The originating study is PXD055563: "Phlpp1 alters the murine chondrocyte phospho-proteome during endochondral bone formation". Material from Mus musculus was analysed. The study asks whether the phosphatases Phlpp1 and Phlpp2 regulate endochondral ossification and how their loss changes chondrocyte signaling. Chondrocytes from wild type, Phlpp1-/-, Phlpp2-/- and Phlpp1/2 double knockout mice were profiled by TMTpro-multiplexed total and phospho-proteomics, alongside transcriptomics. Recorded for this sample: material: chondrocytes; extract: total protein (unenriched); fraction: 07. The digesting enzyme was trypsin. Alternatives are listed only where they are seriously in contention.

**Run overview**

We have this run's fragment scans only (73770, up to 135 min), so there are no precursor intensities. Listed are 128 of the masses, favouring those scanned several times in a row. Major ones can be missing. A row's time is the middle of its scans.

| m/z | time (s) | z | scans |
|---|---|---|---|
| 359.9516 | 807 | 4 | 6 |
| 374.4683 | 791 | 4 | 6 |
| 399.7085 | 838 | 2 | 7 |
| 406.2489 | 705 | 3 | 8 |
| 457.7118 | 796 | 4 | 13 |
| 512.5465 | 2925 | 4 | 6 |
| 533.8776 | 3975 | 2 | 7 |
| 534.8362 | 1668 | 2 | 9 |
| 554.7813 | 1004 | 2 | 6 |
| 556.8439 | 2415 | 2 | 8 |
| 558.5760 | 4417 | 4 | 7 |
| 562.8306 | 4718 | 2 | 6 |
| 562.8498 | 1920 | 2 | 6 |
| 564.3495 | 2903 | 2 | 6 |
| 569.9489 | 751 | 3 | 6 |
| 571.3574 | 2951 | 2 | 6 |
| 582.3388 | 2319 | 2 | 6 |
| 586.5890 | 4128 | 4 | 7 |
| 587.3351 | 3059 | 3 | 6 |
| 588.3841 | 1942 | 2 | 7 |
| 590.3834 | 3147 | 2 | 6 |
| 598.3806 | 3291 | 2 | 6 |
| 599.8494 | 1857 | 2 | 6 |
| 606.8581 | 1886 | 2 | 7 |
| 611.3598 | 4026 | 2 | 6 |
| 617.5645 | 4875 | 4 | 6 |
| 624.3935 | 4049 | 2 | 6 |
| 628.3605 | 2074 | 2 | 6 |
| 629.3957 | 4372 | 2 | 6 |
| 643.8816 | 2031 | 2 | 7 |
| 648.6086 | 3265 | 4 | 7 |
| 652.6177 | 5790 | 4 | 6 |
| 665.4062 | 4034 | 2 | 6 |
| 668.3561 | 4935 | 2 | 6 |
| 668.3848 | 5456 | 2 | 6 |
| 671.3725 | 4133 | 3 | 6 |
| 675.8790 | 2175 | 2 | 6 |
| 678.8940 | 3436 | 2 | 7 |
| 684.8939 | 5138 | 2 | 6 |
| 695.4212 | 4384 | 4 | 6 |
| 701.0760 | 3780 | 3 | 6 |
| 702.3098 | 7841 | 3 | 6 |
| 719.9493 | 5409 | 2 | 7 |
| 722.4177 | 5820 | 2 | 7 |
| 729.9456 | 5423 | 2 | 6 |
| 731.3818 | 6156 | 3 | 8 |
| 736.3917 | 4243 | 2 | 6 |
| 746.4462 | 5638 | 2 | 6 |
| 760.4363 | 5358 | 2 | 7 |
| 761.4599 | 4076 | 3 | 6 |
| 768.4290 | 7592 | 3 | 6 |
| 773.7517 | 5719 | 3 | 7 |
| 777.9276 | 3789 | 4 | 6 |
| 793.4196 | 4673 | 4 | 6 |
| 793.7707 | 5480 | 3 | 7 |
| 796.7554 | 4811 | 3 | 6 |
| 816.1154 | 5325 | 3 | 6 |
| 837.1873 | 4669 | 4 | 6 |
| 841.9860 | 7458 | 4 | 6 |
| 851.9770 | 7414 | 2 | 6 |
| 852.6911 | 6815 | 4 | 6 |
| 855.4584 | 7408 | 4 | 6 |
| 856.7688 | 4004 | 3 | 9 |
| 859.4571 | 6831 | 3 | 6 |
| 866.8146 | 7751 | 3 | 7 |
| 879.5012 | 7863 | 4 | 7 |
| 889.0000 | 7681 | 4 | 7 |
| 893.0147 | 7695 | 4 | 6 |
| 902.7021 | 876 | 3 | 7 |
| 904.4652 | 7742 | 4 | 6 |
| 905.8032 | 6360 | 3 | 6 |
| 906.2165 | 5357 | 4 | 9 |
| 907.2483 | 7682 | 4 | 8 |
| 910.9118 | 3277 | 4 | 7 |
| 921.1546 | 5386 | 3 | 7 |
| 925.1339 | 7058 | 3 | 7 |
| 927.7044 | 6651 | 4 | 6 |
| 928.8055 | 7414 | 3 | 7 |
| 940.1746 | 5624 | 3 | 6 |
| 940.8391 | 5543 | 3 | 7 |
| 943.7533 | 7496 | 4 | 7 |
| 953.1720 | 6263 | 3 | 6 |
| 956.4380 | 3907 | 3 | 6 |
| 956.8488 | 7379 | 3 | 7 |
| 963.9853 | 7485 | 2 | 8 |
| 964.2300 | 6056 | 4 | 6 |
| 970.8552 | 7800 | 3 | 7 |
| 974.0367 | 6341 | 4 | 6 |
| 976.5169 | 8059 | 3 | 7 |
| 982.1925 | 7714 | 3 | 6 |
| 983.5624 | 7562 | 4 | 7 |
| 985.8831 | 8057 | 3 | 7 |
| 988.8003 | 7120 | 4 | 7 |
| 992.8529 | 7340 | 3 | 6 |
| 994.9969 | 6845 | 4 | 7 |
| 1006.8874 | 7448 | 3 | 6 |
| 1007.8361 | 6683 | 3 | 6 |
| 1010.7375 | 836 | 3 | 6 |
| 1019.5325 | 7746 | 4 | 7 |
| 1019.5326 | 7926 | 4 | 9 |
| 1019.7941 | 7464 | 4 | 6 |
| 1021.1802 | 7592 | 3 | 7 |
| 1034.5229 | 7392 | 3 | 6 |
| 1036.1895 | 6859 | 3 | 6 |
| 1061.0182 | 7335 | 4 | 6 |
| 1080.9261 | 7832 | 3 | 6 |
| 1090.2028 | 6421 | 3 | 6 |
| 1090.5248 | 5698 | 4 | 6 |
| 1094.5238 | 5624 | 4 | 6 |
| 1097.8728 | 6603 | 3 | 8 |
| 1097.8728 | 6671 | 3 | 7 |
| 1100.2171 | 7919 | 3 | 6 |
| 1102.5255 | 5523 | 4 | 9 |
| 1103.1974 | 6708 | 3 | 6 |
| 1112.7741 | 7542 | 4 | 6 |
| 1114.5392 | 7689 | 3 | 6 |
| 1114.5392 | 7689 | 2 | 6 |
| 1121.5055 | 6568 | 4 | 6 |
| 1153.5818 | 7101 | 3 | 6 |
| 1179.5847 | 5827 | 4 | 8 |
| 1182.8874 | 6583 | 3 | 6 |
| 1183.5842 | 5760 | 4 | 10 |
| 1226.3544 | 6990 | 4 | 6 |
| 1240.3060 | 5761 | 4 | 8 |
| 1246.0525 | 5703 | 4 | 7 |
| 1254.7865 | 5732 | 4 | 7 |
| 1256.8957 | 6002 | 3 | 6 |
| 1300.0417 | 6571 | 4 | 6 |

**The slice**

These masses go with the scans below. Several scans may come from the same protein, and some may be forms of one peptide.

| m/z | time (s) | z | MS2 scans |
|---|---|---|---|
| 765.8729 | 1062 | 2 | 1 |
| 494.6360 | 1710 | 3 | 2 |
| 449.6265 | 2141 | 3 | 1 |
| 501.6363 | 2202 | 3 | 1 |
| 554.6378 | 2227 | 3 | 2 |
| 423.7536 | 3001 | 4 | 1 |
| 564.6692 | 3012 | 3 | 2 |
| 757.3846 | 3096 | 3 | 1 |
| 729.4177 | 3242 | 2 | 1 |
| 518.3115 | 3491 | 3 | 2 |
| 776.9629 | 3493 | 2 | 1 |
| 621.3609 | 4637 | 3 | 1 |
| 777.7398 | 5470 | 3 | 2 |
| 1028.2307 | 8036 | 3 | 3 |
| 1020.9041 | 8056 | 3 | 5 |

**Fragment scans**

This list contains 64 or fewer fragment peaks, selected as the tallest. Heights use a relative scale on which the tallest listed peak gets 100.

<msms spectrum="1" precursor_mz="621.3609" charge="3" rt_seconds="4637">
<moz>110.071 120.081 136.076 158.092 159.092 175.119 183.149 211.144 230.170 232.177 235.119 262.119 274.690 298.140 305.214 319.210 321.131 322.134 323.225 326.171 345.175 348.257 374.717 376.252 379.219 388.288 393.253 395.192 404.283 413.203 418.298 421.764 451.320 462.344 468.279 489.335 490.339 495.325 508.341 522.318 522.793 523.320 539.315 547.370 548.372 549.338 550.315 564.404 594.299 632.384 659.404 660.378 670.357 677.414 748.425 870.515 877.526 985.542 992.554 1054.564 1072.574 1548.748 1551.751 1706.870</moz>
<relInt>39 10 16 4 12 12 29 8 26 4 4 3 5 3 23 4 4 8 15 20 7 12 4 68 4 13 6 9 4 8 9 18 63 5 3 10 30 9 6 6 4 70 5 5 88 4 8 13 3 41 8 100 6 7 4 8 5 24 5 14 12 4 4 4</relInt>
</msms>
Assigned peaks:
| m/z | ion |
|---|---|
| 451.320 | y1 +K[TMTpro] |
| 548.372 | y2 +P |
| 274.690 | y2^2 |
| 677.414 | y3 +E |
| 877.526 | y5 +SL |
| 992.554 | y6 +D |
| 376.252 | b1 +[TMTpro]-A |
| 523.320 | b2 +F |
| 660.378 | b3 +H |
| 379.219 | b4^2 +P |
| 870.515 | b5 +I |
| 985.542 | b6 +D |
| 1072.574 | b7 +S |
| 659.404 | y3-H2O |
| 1054.564 | b7-H2O |
| 348.257 | a1 |
| 495.325 | a2 |
| 632.384 | a3 |
| 183.149 | internal-PI-CO |
| 211.144 | internal-PI |
| 235.119 | internal-HP |
| 326.171 | internal-PID |
| 413.203 | internal-PIDS |
| 110.071 | immonium H |
| 120.081 | immonium F |
| 305.214 | whole tag |
Rank 1: [TMTpro]-AFHPIDSLEPK[TMTpro], probability 99%
From: AP-3 complex subunit beta-1 (Ap3b1, Q9Z1T1)

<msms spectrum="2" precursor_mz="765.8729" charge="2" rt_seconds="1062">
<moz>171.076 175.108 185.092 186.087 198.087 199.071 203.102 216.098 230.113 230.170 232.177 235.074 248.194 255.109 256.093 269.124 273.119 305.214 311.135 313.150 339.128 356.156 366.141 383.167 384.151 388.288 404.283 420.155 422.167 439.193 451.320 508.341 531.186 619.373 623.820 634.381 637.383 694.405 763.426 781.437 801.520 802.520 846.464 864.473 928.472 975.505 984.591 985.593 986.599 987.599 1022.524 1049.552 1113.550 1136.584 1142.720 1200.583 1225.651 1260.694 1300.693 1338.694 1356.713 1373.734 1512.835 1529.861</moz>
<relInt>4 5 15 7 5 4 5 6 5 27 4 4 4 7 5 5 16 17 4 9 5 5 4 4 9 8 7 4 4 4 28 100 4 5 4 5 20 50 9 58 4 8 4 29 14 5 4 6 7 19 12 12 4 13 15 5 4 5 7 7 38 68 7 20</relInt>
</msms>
Assigned peaks:
| m/z | ion |
|---|---|
| 451.320 | y1 +K[TMTpro] |
| 508.341 | y2 +G |
| 637.383 | y3 +E |
| 694.405 | y4 +G |
| 781.437 | y5 +S |
| 928.472 | y6 +M[Oxidation] |
| 1113.550 | y8 +GQ |
| 1200.583 | y9 +S |
| 203.102 | b2 +TT |
| 619.373 | y3-H2O |
| 763.426 | y5-H2O |
| 864.473 | y6-CH4SO |
| 1049.552 | y8-CH4SO |
| 1136.584 | y9-CH4SO |
| 185.092 | b2-H2O |
| 313.150 | b3-H2O |
| 175.108 | a2 |
| 186.087 | internal-GQ |
| 198.087 | internal-QS-H2O |
| 216.098 | internal-QS |
| 230.113 | internal-TQ |
| 235.074 | internal-M[Oxidation]S |
| 255.109 | internal-QSG-H2O |
| 273.119 | internal-QSG |
| 420.155 | internal-SGQM[Oxidation] |
| 305.214 | whole tag |
Rank 1: TTQSGQM[Oxidation]SGEGK[TMTpro], probability 99%
From: Cleavage and polyadenylation specificity factor subunit 6 (Cpsf6, Q6NVF9)

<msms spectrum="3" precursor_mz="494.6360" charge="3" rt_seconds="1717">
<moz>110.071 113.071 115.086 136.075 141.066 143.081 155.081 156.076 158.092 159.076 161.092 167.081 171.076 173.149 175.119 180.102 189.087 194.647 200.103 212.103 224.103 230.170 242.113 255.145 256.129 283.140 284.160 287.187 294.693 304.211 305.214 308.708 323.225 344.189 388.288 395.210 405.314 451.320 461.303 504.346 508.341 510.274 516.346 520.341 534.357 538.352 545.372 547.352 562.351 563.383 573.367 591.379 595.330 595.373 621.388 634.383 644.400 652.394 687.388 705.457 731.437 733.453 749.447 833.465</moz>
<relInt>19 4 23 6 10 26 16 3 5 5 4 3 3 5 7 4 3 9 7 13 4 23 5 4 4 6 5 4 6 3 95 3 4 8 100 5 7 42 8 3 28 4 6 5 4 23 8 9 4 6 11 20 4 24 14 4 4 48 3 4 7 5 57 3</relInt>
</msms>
Assigned peaks:
| m/z | ion |
|---|---|
| 451.320 | y1 +K[TMTpro] |
| 508.341 | y2 +G |
| 595.373 | y3 +S |
| 652.394 | y4 +G |
| 749.447 | y5 +P |
| 591.379 | y6^2 +K[TMTpro] |
| 143.081 | b2 +AA |
| 200.103 | b3 +G |
| 733.453 | b5 +TK[TMTpro] |
| 634.383 | y4-H2O |
| 731.437 | y5-H2O |
| 283.140 | b4-H2O |
| 115.086 | a2 |
| 705.457 | a5 |
| 224.103 | internal-PGS-H2O |
| 242.113 | internal-PGS |
| 305.214 | whole tag |
Rank 1: AAGTK[TMTpro]PGSGK[TMTpro], probability 99%
From: Nucleolar and coiled-body phosphoprotein 1 (Nolc1, E9Q5C9)

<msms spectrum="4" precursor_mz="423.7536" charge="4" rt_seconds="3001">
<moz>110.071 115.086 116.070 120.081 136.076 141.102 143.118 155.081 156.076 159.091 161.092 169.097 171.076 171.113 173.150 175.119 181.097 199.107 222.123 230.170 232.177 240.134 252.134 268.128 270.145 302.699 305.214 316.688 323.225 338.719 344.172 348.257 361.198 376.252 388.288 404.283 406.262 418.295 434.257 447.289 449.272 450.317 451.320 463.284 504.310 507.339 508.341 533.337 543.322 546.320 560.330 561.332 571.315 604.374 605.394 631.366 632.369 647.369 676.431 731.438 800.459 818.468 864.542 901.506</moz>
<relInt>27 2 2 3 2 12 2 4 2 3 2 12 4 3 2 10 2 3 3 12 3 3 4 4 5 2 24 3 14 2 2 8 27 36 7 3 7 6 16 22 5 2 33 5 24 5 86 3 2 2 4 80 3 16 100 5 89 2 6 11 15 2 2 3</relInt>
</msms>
Assigned peaks:
| m/z | ion |
|---|---|
| 451.320 | y1 +K[TMTpro] |
| 508.341 | y2 +G |
| 605.394 | y3 +P |
| 676.431 | y4 +A |
| 338.719 | y4^2 |
| 376.252 | b1 +[TMTpro]-A |
| 447.289 | b2 +A |
| 504.310 | b3 +G |
| 561.332 | b4 +G |
| 632.369 | b5 +A |
| 731.438 | b6 +V |
| 818.468 | b7 +S |
| 543.322 | b4-H2O |
| 800.459 | b7-H2O |
| 901.506 | b8-H2O |
| 348.257 | a1 |
| 533.337 | a4 |
| 604.374 | a5 |
| 141.102 | internal-PA-CO |
| 143.118 | internal-AV-CO |
| 155.081 | internal-PG |
| 169.097 | internal-PA |
| 171.113 | internal-AV |
| 181.097 | internal-TP-H2O |
| 199.107 | internal-TP |
| 252.134 | internal-TPA-H2O |
| 270.145 | internal-TPA |
| 305.214 | whole tag |
Rank 1: [TMTpro]-AAGGAVSTPAPGK[TMTpro], probability 99%
From: Nucleolar and coiled-body phosphoprotein 1 (Nolc1, E9Q5C9)

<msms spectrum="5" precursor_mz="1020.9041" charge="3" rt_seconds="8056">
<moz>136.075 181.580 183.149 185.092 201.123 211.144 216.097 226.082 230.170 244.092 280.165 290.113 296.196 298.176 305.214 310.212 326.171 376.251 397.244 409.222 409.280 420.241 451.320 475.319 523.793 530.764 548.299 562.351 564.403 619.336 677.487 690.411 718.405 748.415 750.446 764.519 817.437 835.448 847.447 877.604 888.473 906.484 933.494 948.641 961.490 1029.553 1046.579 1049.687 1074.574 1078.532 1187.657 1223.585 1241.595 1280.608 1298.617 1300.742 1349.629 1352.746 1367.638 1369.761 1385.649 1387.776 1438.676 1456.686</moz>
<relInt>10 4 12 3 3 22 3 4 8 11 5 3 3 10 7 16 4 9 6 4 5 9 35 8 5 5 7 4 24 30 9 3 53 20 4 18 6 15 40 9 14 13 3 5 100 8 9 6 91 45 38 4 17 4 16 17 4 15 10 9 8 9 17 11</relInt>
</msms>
Assigned peaks:
| m/z | ion |
|---|---|
| 451.320 | y1 +K[TMTpro] |
| 564.403 | y2 +I |
| 677.487 | y3 +L |
| 764.519 | y4 +S |
| 877.604 | y5 +I |
| 948.641 | y6 +A |
| 1049.687 | y7 +T |
| 376.251 | b1 +[TMTpro]-A |
| 475.319 | b2 +V |
| 562.351 | b3 +S |
| 748.415 | b5 +DA |
| 835.448 | b6 +S |
| 906.484 | b7 +A |
| 1078.532 | b9 +GD |
| 1241.595 | b10 +Y |
| 1298.617 | b11 +G |
| 1385.649 | b12 +S |
| 1456.686 | b13 +A |
| 817.437 | b6-H2O |
| 888.473 | b7-H2O |
| 1223.585 | b10-H2O |
| 1280.608 | b11-H2O |
| 1367.638 | b12-H2O |
| 1438.676 | b13-H2O |
| 216.097 | internal-SAG |
| 244.092 | internal-AGD |
| 136.075 | immonium Y |
| 305.214 | whole tag |
Rank 1: [TMTpro]-AVSDASAGDYGSAIETLVTAISLIK[TMTpro], probability 99%
From: Cleavage and polyadenylation specificity factor subunit 6 (Cpsf6, Q6NVF9)

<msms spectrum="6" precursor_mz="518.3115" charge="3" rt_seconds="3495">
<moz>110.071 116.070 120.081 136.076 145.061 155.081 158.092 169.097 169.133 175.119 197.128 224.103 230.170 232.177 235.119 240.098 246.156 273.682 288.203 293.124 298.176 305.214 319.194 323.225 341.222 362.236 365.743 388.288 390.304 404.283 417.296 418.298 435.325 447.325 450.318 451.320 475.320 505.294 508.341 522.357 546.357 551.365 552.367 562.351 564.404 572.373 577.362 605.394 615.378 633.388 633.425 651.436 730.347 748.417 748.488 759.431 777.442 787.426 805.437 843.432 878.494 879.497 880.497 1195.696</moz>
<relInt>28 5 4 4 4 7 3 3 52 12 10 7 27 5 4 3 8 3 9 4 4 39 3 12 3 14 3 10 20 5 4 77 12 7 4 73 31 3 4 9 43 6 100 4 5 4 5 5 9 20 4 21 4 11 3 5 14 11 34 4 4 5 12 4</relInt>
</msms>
Assigned peaks:
| m/z | ion |
|---|---|
| 451.320 | y1 +K[TMTpro] |
| 552.367 | y2 +T |
| 651.436 | y3 +V |
| 748.488 | y4 +P |
| 418.298 | b1 +[TMTpro]-L |
| 546.357 | b2 +Q |
| 633.388 | b3 +S |
| 748.417 | b4 +N[Deamidated] |
| 805.437 | b5 +G |
| 633.425 | y3-H2O |
| 365.743 | y4-H2O^2 |
| 615.378 | b3-H2O |
| 787.426 | b5-H2O |
| 390.304 | a1 |
| 605.394 | a3 |
| 777.442 | a5 |
| 155.081 | internal-GP |
| 169.133 | internal-PV-CO |
| 197.128 | internal-PV |
| 298.176 | internal-PVT |
| 305.214 | whole tag |
Rank 1: [TMTpro]-LQSN[Deamidated]GPVTK[TMTpro], probability 90%
From: Nucleolar and coiled-body phosphoprotein 1 (Nolc1, E9Q5C9)

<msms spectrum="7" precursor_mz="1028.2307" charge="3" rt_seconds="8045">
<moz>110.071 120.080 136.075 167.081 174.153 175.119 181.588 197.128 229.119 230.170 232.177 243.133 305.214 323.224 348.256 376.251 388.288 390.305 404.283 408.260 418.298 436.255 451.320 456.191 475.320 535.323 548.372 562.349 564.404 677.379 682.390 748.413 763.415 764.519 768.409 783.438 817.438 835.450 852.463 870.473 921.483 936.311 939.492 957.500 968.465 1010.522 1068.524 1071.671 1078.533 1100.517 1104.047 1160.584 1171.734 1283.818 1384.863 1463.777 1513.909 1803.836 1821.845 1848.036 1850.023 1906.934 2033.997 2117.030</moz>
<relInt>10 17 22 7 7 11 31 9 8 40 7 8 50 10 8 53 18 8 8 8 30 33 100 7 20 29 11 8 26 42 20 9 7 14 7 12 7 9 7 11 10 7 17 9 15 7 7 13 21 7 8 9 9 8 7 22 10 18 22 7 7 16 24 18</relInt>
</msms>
Assigned peaks: no assignments
Rank 1: unassigned

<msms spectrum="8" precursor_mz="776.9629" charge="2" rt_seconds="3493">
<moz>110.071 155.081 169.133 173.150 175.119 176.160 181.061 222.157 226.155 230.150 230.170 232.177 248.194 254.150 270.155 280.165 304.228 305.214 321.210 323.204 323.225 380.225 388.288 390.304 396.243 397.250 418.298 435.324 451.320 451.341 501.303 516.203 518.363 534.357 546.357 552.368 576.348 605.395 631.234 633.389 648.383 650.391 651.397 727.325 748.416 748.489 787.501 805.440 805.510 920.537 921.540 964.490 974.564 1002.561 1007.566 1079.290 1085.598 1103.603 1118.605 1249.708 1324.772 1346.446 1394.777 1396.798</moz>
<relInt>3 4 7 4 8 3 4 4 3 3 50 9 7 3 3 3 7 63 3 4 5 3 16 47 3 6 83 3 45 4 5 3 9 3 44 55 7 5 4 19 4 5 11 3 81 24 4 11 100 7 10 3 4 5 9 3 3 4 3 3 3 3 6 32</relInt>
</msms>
The same neutral mass as scan 6, in a different charge state and at about the same time. Shared peaks include that scan's b1, b2, b3, b4, b5, y1, y2 and y4.
Assigned peaks:
| m/z | ion |
|---|---|
| 451.320 | y1 +K[TMTpro] |
| 552.368 | y2 +T |
| 748.489 | y4 +PV |
| 805.510 | y5 +G |
| 920.537 | y6 +N[Deamidated] |
| 1007.566 | y7 +S |
| 418.298 | b1 +[TMTpro]-L |
| 546.357 | b2 +Q |
| 633.389 | b3 +S |
| 748.416 | b4 +N[Deamidated] |
| 805.440 | b5 +G |
| 534.357 | y2-H2O |
| 787.501 | y5-H2O |
| 1118.605 | y8-NH3 |
| 390.304 | a1 |
| 518.363 | a2 |
| 605.395 | a3 |
| 155.081 | internal-GP |
| 254.150 | internal-GPV |
| 305.214 | whole tag |
Rank 1: [TMTpro]-LQSN[Deamidated]GPVTK[TMTpro], probability 99%
From: Nucleolar and coiled-body phosphoprotein 1 (Nolc1, E9Q5C9)

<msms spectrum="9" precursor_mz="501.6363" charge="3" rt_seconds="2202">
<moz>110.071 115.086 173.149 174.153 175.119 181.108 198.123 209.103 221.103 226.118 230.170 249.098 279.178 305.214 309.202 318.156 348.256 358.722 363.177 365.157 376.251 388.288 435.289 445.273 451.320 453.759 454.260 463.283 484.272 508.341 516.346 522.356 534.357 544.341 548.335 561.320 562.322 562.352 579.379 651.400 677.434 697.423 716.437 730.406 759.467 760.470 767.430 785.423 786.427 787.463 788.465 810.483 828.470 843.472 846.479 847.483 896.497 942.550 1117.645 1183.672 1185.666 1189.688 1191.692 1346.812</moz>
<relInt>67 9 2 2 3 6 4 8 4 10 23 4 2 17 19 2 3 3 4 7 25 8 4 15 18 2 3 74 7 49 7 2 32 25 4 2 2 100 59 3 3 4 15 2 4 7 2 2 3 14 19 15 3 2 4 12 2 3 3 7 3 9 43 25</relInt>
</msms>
Assigned peaks:
| m/z | ion |
|---|---|
| 451.320 | y1 +K[TMTpro] |
| 508.341 | y2 +G |
| 579.379 | y3 +A |
| 716.437 | y4 +H |
| 358.722 | y4^2 |
| 376.251 | b1 +[TMTpro]-A |
| 463.283 | b2 +S |
| 562.352 | b3 +V |
| 787.463 | b5 +PQ |
| 445.273 | b2-H2O |
| 544.341 | b3-H2O |
| 453.759 | b6-H2O^2 |
| 348.256 | a1 |
| 435.289 | a2 |
| 534.357 | a3 |
| 759.467 | a5 |
| 181.108 | internal-HA-CO |
| 198.123 | internal-PQ-CO |
| 209.103 | internal-HA |
| 226.118 | internal-PQ |
| 363.177 | internal-PQH |
| 110.071 | immonium H |
| 305.214 | whole tag |
Rank 1: [TMTpro]-ASVPQHAGK[TMTpro], probability 99%
From: Nucleolar and coiled-body phosphoprotein 1 (Nolc1, E9Q5C9)

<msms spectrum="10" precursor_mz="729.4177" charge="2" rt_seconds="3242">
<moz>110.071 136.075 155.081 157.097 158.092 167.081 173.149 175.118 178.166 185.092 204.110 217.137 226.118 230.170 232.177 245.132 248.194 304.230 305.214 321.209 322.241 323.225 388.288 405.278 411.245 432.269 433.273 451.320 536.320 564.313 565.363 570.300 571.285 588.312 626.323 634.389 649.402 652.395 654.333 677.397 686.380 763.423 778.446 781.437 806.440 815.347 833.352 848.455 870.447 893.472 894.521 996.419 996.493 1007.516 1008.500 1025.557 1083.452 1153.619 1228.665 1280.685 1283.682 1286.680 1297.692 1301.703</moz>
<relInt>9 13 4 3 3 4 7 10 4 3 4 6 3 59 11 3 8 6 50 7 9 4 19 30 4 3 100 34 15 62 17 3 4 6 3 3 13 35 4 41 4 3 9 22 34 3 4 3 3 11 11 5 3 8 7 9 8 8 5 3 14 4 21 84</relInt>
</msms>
Assigned peaks:
| m/z | ion |
|---|---|
| 451.320 | y1 +K[TMTpro] |
| 565.363 | y2 +N |
| 652.395 | y3 +S |
| 781.437 | y4 +E |
| 894.521 | y5 +L |
| 1025.557 | y6 +M |
| 433.273 | b1 +[TMTpro]-Q |
| 564.313 | b2 +M |
| 677.397 | b3 +L |
| 806.440 | b4 +E |
| 893.472 | b5 +S |
| 1007.516 | b6 +N |
| 634.389 | y3-H2O |
| 763.423 | y4-H2O |
| 405.278 | a1 |
| 536.320 | a2 |
| 649.402 | a3 |
| 778.446 | a4 |
| 217.137 | internal-ML-CO |
| 245.132 | internal-ML |
| 305.214 | whole tag |
Rank 1: [TMTpro]-QMLESNK[TMTpro], probability 99%
From: AP-3 complex subunit beta-1 (Ap3b1, Q9Z1T1)

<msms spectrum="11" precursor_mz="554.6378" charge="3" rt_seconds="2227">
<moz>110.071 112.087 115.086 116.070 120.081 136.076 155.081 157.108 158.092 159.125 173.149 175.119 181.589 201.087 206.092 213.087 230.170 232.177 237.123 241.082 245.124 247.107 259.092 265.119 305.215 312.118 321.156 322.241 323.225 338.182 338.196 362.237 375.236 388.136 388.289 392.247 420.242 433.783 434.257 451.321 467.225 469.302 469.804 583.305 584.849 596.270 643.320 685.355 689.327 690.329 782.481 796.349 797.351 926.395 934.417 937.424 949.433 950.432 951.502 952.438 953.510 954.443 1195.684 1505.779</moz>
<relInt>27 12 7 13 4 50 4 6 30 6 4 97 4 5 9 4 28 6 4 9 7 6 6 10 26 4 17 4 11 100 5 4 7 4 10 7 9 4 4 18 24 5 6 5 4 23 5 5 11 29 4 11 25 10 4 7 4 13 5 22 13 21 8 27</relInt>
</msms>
Assigned peaks:
| m/z | ion |
|---|---|
| 175.119 | y1 +R |
| 338.182 | y2 +Y |
| 467.225 | y3 +E |
| 596.270 | y4 +E |
| 796.349 | y6 +AE |
| 433.783 | b2^2 +[TMTpro]-K[TMTpro]E |
| 469.302 | b3^2 +A |
| 1195.684 | b5 +EE |
| 157.108 | y1-H2O |
| 158.092 | y1-NH3 |
| 321.156 | y2-NH3 |
| 201.087 | internal-EA |
| 241.082 | internal-EE-H2O |
| 259.092 | internal-EE |
| 388.136 | internal-EEE |
| 112.087 | immonium R-NH3 |
| 136.076 | immonium Y |
| 305.215 | whole tag |
| 469.804 | b3^2 M+1 |
Rank 1: [TMTpro]-K[TMTpro]EAEEEYR, probability 99%
From: Putative RNA-binding protein Luc7-like 1 (Luc7l, Q9CYI4)

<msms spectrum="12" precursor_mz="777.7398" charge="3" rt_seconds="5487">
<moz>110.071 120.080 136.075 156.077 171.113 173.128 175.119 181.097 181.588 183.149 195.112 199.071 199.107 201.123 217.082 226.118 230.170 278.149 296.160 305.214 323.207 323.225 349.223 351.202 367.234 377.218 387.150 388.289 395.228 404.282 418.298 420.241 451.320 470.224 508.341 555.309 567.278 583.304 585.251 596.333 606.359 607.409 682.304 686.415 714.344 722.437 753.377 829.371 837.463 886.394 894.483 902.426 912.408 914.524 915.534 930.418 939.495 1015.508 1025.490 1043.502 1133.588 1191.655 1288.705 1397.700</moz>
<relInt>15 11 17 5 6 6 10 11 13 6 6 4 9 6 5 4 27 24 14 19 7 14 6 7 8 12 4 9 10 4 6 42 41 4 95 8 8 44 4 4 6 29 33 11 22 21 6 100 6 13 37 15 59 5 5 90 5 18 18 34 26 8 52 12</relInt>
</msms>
Assigned peaks:
| m/z | ion |
|---|---|
| 451.320 | y1 +K[TMTpro] |
| 508.341 | y2 +G |
| 607.409 | y3 +V |
| 722.437 | y4 +D |
| 837.463 | y5 +D |
| 894.483 | y6 +G |
| 1191.655 | y9 +PTV |
| 596.333 | y9^2 |
| 1288.705 | y10 +P |
| 420.241 | b1 +[TMTpro]-D |
| 583.304 | b2 +Y |
| 714.344 | b3 +M |
| 829.371 | b4 +D |
| 930.418 | b5 +T |
| 1043.502 | b6 +L |
| 912.408 | b5-H2O |
| 1025.490 | b6-H2O |
| 555.309 | a2 |
| 902.426 | a5 |
| 1015.508 | a6 |
| 171.113 | internal-PT-CO |
| 173.128 | internal-TV-CO |
| 181.097 | internal-PT-H2O |
| 195.112 | internal-PP |
| 199.071 | internal-DT-H2O |
| 199.107 | internal-PT |
| 201.123 | internal-TV |
| 217.082 | internal-DT |
| 278.149 | internal-PPT-H2O |
| 296.160 | internal-PPT |
| 387.150 | internal-VGDD |
| 395.228 | internal-PPTV |
| 470.224 | internal-PTVGD |
| 567.278 | internal-PPTVGD |
| 585.251 | internal-PTVGDD |
| 136.075 | immonium Y |
| 305.214 | whole tag |
Rank 1: [TMTpro]-DYMDTLPPTVGDDVGK[TMTpro], probability 99%
From: Cleavage and polyadenylation specificity factor subunit 6 (Cpsf6, Q6NVF9)

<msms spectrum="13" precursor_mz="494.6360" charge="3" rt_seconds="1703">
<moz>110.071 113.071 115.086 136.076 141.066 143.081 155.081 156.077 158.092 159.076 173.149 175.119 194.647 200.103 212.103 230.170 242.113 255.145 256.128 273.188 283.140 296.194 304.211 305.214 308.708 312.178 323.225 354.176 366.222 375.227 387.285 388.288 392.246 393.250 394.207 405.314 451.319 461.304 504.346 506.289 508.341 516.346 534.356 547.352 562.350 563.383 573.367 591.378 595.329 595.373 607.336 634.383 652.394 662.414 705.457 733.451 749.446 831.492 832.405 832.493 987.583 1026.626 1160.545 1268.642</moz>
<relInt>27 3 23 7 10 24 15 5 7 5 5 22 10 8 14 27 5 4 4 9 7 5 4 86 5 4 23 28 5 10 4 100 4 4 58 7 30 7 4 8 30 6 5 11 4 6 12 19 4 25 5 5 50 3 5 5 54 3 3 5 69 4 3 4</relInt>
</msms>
Same precursor as scan 3 and at about the same time. The peaks in common include that scan's b3, b5, y1, y2, y3, y4, y5 and y6^2.
Assigned peaks:
| m/z | ion |
|---|---|
| 451.319 | y1 +K[TMTpro] |
| 508.341 | y2 +G |
| 595.373 | y3 +S |
| 652.394 | y4 +G |
| 749.446 | y5 +P |
| 375.227 | y5^2 |
| 591.378 | y6^2 +K[TMTpro] |
| 143.081 | b2 +AA |
| 200.103 | b3 +G |
| 733.451 | b5 +TK[TMTpro] |
| 634.383 | y4-H2O |
| 366.222 | y5-H2O^2 |
| 283.140 | b4-H2O |
| 115.086 | a2 |
| 705.457 | a5 |
| 242.113 | internal-PGS |
| 662.414 | internal-AGTK[TMTpro] |
| 305.214 | whole tag |
Rank 1: AAGTK[TMTpro]PGSGK[TMTpro], probability 99%
From: Nucleolar and coiled-body phosphoprotein 1 (Nolc1, E9Q5C9)

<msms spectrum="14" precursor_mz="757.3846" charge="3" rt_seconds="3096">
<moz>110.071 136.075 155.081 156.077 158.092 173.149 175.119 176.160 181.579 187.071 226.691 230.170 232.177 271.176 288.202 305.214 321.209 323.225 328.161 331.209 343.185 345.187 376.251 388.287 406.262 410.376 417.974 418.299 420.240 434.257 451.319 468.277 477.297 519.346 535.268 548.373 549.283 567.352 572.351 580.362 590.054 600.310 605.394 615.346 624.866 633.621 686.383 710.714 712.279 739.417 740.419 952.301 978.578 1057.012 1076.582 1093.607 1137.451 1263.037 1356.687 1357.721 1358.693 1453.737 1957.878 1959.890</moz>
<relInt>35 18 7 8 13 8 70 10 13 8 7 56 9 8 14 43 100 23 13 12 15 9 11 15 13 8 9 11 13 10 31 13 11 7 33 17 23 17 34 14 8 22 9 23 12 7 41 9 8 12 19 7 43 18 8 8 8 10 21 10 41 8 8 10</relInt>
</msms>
Assigned peaks:
| m/z | ion |
|---|---|
| 175.119 | y1 +R |
| 331.209 | y3 +GV |
| 572.351 | y6 +GAI |
| 567.352 | y8^2 +K[TMTpro]E |
| 624.866 | y9^2 +D |
| 434.257 | b1 +[TMTpro]-E |
| 549.283 | b2 +D |
| 1137.451 | b8 |
| 158.092 | y1-NH3 |
| 406.262 | a1 |
| 305.214 | whole tag |
Rank 1: [TMTpro]-EDAGDDDDK[TMTpro]EGAIGVR, probability 90%
From: Probable ATP-dependent RNA helicase DDX47 (Ddx47, Q9CWX9)

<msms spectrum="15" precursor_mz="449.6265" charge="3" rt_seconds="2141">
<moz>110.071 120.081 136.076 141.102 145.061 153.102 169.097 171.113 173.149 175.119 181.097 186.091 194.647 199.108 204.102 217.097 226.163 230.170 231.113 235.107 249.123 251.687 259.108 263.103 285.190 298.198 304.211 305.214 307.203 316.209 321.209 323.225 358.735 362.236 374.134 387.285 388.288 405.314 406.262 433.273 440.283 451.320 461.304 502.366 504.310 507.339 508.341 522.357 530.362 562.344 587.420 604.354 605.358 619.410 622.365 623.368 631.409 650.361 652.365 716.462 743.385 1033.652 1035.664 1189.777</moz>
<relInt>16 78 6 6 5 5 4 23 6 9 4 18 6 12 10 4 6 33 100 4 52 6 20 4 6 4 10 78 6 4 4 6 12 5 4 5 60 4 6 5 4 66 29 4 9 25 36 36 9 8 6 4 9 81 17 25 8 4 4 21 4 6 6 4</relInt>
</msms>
Assigned peaks:
| m/z | ion |
|---|---|
| 451.320 | y1 +K[TMTpro] |
| 226.163 | y1^2 |
| 522.357 | y2 +A |
| 619.410 | y3 +P |
| 716.462 | y4 +P |
| 358.735 | y4^2 |
| 199.108 | b2 +TP |
| 631.409 | b3 +K[TMTpro] |
| 316.209 | b3^2 |
| 181.097 | b2-H2O |
| 307.203 | b3-H2O^2 |
| 171.113 | a2 |
| 305.214 | whole tag |
Rank 1: TPK[TMTpro]PPAK[TMTpro], probability 95%
From: Nucleolar and coiled-body phosphoprotein 1 (Nolc1, E9Q5C9)

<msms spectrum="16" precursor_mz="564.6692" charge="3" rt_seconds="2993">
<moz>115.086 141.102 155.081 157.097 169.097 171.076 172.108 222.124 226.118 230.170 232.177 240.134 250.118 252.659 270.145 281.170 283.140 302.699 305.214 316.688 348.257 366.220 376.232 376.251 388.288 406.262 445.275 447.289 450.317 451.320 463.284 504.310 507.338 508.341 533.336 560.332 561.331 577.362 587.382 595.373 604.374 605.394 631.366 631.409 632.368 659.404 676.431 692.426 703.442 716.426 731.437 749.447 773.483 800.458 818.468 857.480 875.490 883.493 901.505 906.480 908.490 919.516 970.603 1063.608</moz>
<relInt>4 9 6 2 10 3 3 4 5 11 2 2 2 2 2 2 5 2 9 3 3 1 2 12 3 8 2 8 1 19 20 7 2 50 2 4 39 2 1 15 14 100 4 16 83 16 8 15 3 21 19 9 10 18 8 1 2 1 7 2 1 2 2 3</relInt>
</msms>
The same neutral mass as scan 4, at another charge and at about the same time. Recurring here: that scan's b4, b5, b6, b7, y1, y2, y3 and y4.
Assigned peaks:
| m/z | ion |
|---|---|
| 451.320 | y1 +K[TMTpro] |
| 508.341 | y2 +G |
| 605.394 | y3 +P |
| 676.431 | y4 +A |
| 773.483 | y5 +P |
| 376.251 | b1 +[TMTpro]-A |
| 447.289 | b2 +A |
| 504.310 | b3 +G |
| 561.331 | b4 +G |
| 632.368 | b5 +A |
| 731.437 | b6 +V |
| 818.468 | b7 +S |
| 919.516 | b8 +T |
| 587.382 | y3-H2O |
| 659.404 | y4-NH3 |
| 800.458 | b7-H2O |
| 901.505 | b8-H2O |
| 348.257 | a1 |
| 533.336 | a4 |
| 604.374 | a5 |
| 703.442 | a6 |
| 141.102 | internal-PA-CO |
| 155.081 | internal-PG |
| 169.097 | internal-PA |
| 226.118 | internal-APG |
| 270.145 | internal-TPA |
| 305.214 | whole tag |
Rank 1: [TMTpro]-AAGGAVSTPAPGK[TMTpro], probability 99%
From: Nucleolar and coiled-body phosphoprotein 1 (Nolc1, E9Q5C9)

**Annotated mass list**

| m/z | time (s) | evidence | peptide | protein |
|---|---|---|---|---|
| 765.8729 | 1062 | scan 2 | TTQSGQM[Oxidation]SGEGK[TMTpro] | Cpsf6 |
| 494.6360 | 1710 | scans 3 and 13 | AAGTK[TMTpro]PGSGK[TMTpro] | Nolc1 |
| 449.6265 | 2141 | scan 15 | TPK[TMTpro]PPAK[TMTpro] | Nolc1 |
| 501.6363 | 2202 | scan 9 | [TMTpro]-ASVPQHAGK[TMTpro] | Nolc1 |
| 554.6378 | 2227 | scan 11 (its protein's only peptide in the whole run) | [TMTpro]-K[TMTpro]EAEEEYR | Luc7l (rests on one peptide) |
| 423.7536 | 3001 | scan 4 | [TMTpro]-AAGGAVSTPAPGK[TMTpro] | Nolc1 |
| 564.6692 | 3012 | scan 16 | [TMTpro]-AAGGAVSTPAPGK[TMTpro] | Nolc1 |
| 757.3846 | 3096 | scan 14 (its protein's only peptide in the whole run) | [TMTpro]-EDAGDDDDK[TMTpro]EGAIGVR | Ddx47 (rests on one peptide) |
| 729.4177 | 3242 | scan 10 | [TMTpro]-QMLESNK[TMTpro] | Ap3b1 |
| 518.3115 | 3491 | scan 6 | [TMTpro]-LQSN[Deamidated]GPVTK[TMTpro] | Nolc1 |
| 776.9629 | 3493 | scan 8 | [TMTpro]-LQSN[Deamidated]GPVTK[TMTpro] | Nolc1 |
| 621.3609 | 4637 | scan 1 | [TMTpro]-AFHPIDSLEPK[TMTpro] | Ap3b1 |
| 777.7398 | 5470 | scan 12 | [TMTpro]-DYMDTLPPTVGDDVGK[TMTpro] | Cpsf6 |
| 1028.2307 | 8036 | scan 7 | unassigned | - |
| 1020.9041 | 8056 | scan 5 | [TMTpro]-AVSDASAGDYGSAIETLVTAISLIK[TMTpro] | Cpsf6 |

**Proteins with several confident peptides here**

- Scans 1 and 10: 2 peptides of AP-3 complex subunit beta-1 (Ap3b1, Q9Z1T1). These scans cover residues 49-55 and 943-953 of its 1105 residues.
- Scans 2, 5 and 12: 3 peptides of Cleavage and polyadenylation specificity factor subunit 6 (Cpsf6, Q6NVF9). These scans cover residues 51-66, 174-185 and 432-456 of its 551 residues.
- Scans 3, 4, 6, 8, 9, 13, 15 and 16: 5 peptides of Nucleolar and coiled-body phosphoprotein 1 (Nolc1, E9Q5C9). These scans cover residues 69-77, 115-123, 488-494, 497-509 and 578-587 of its 702 residues.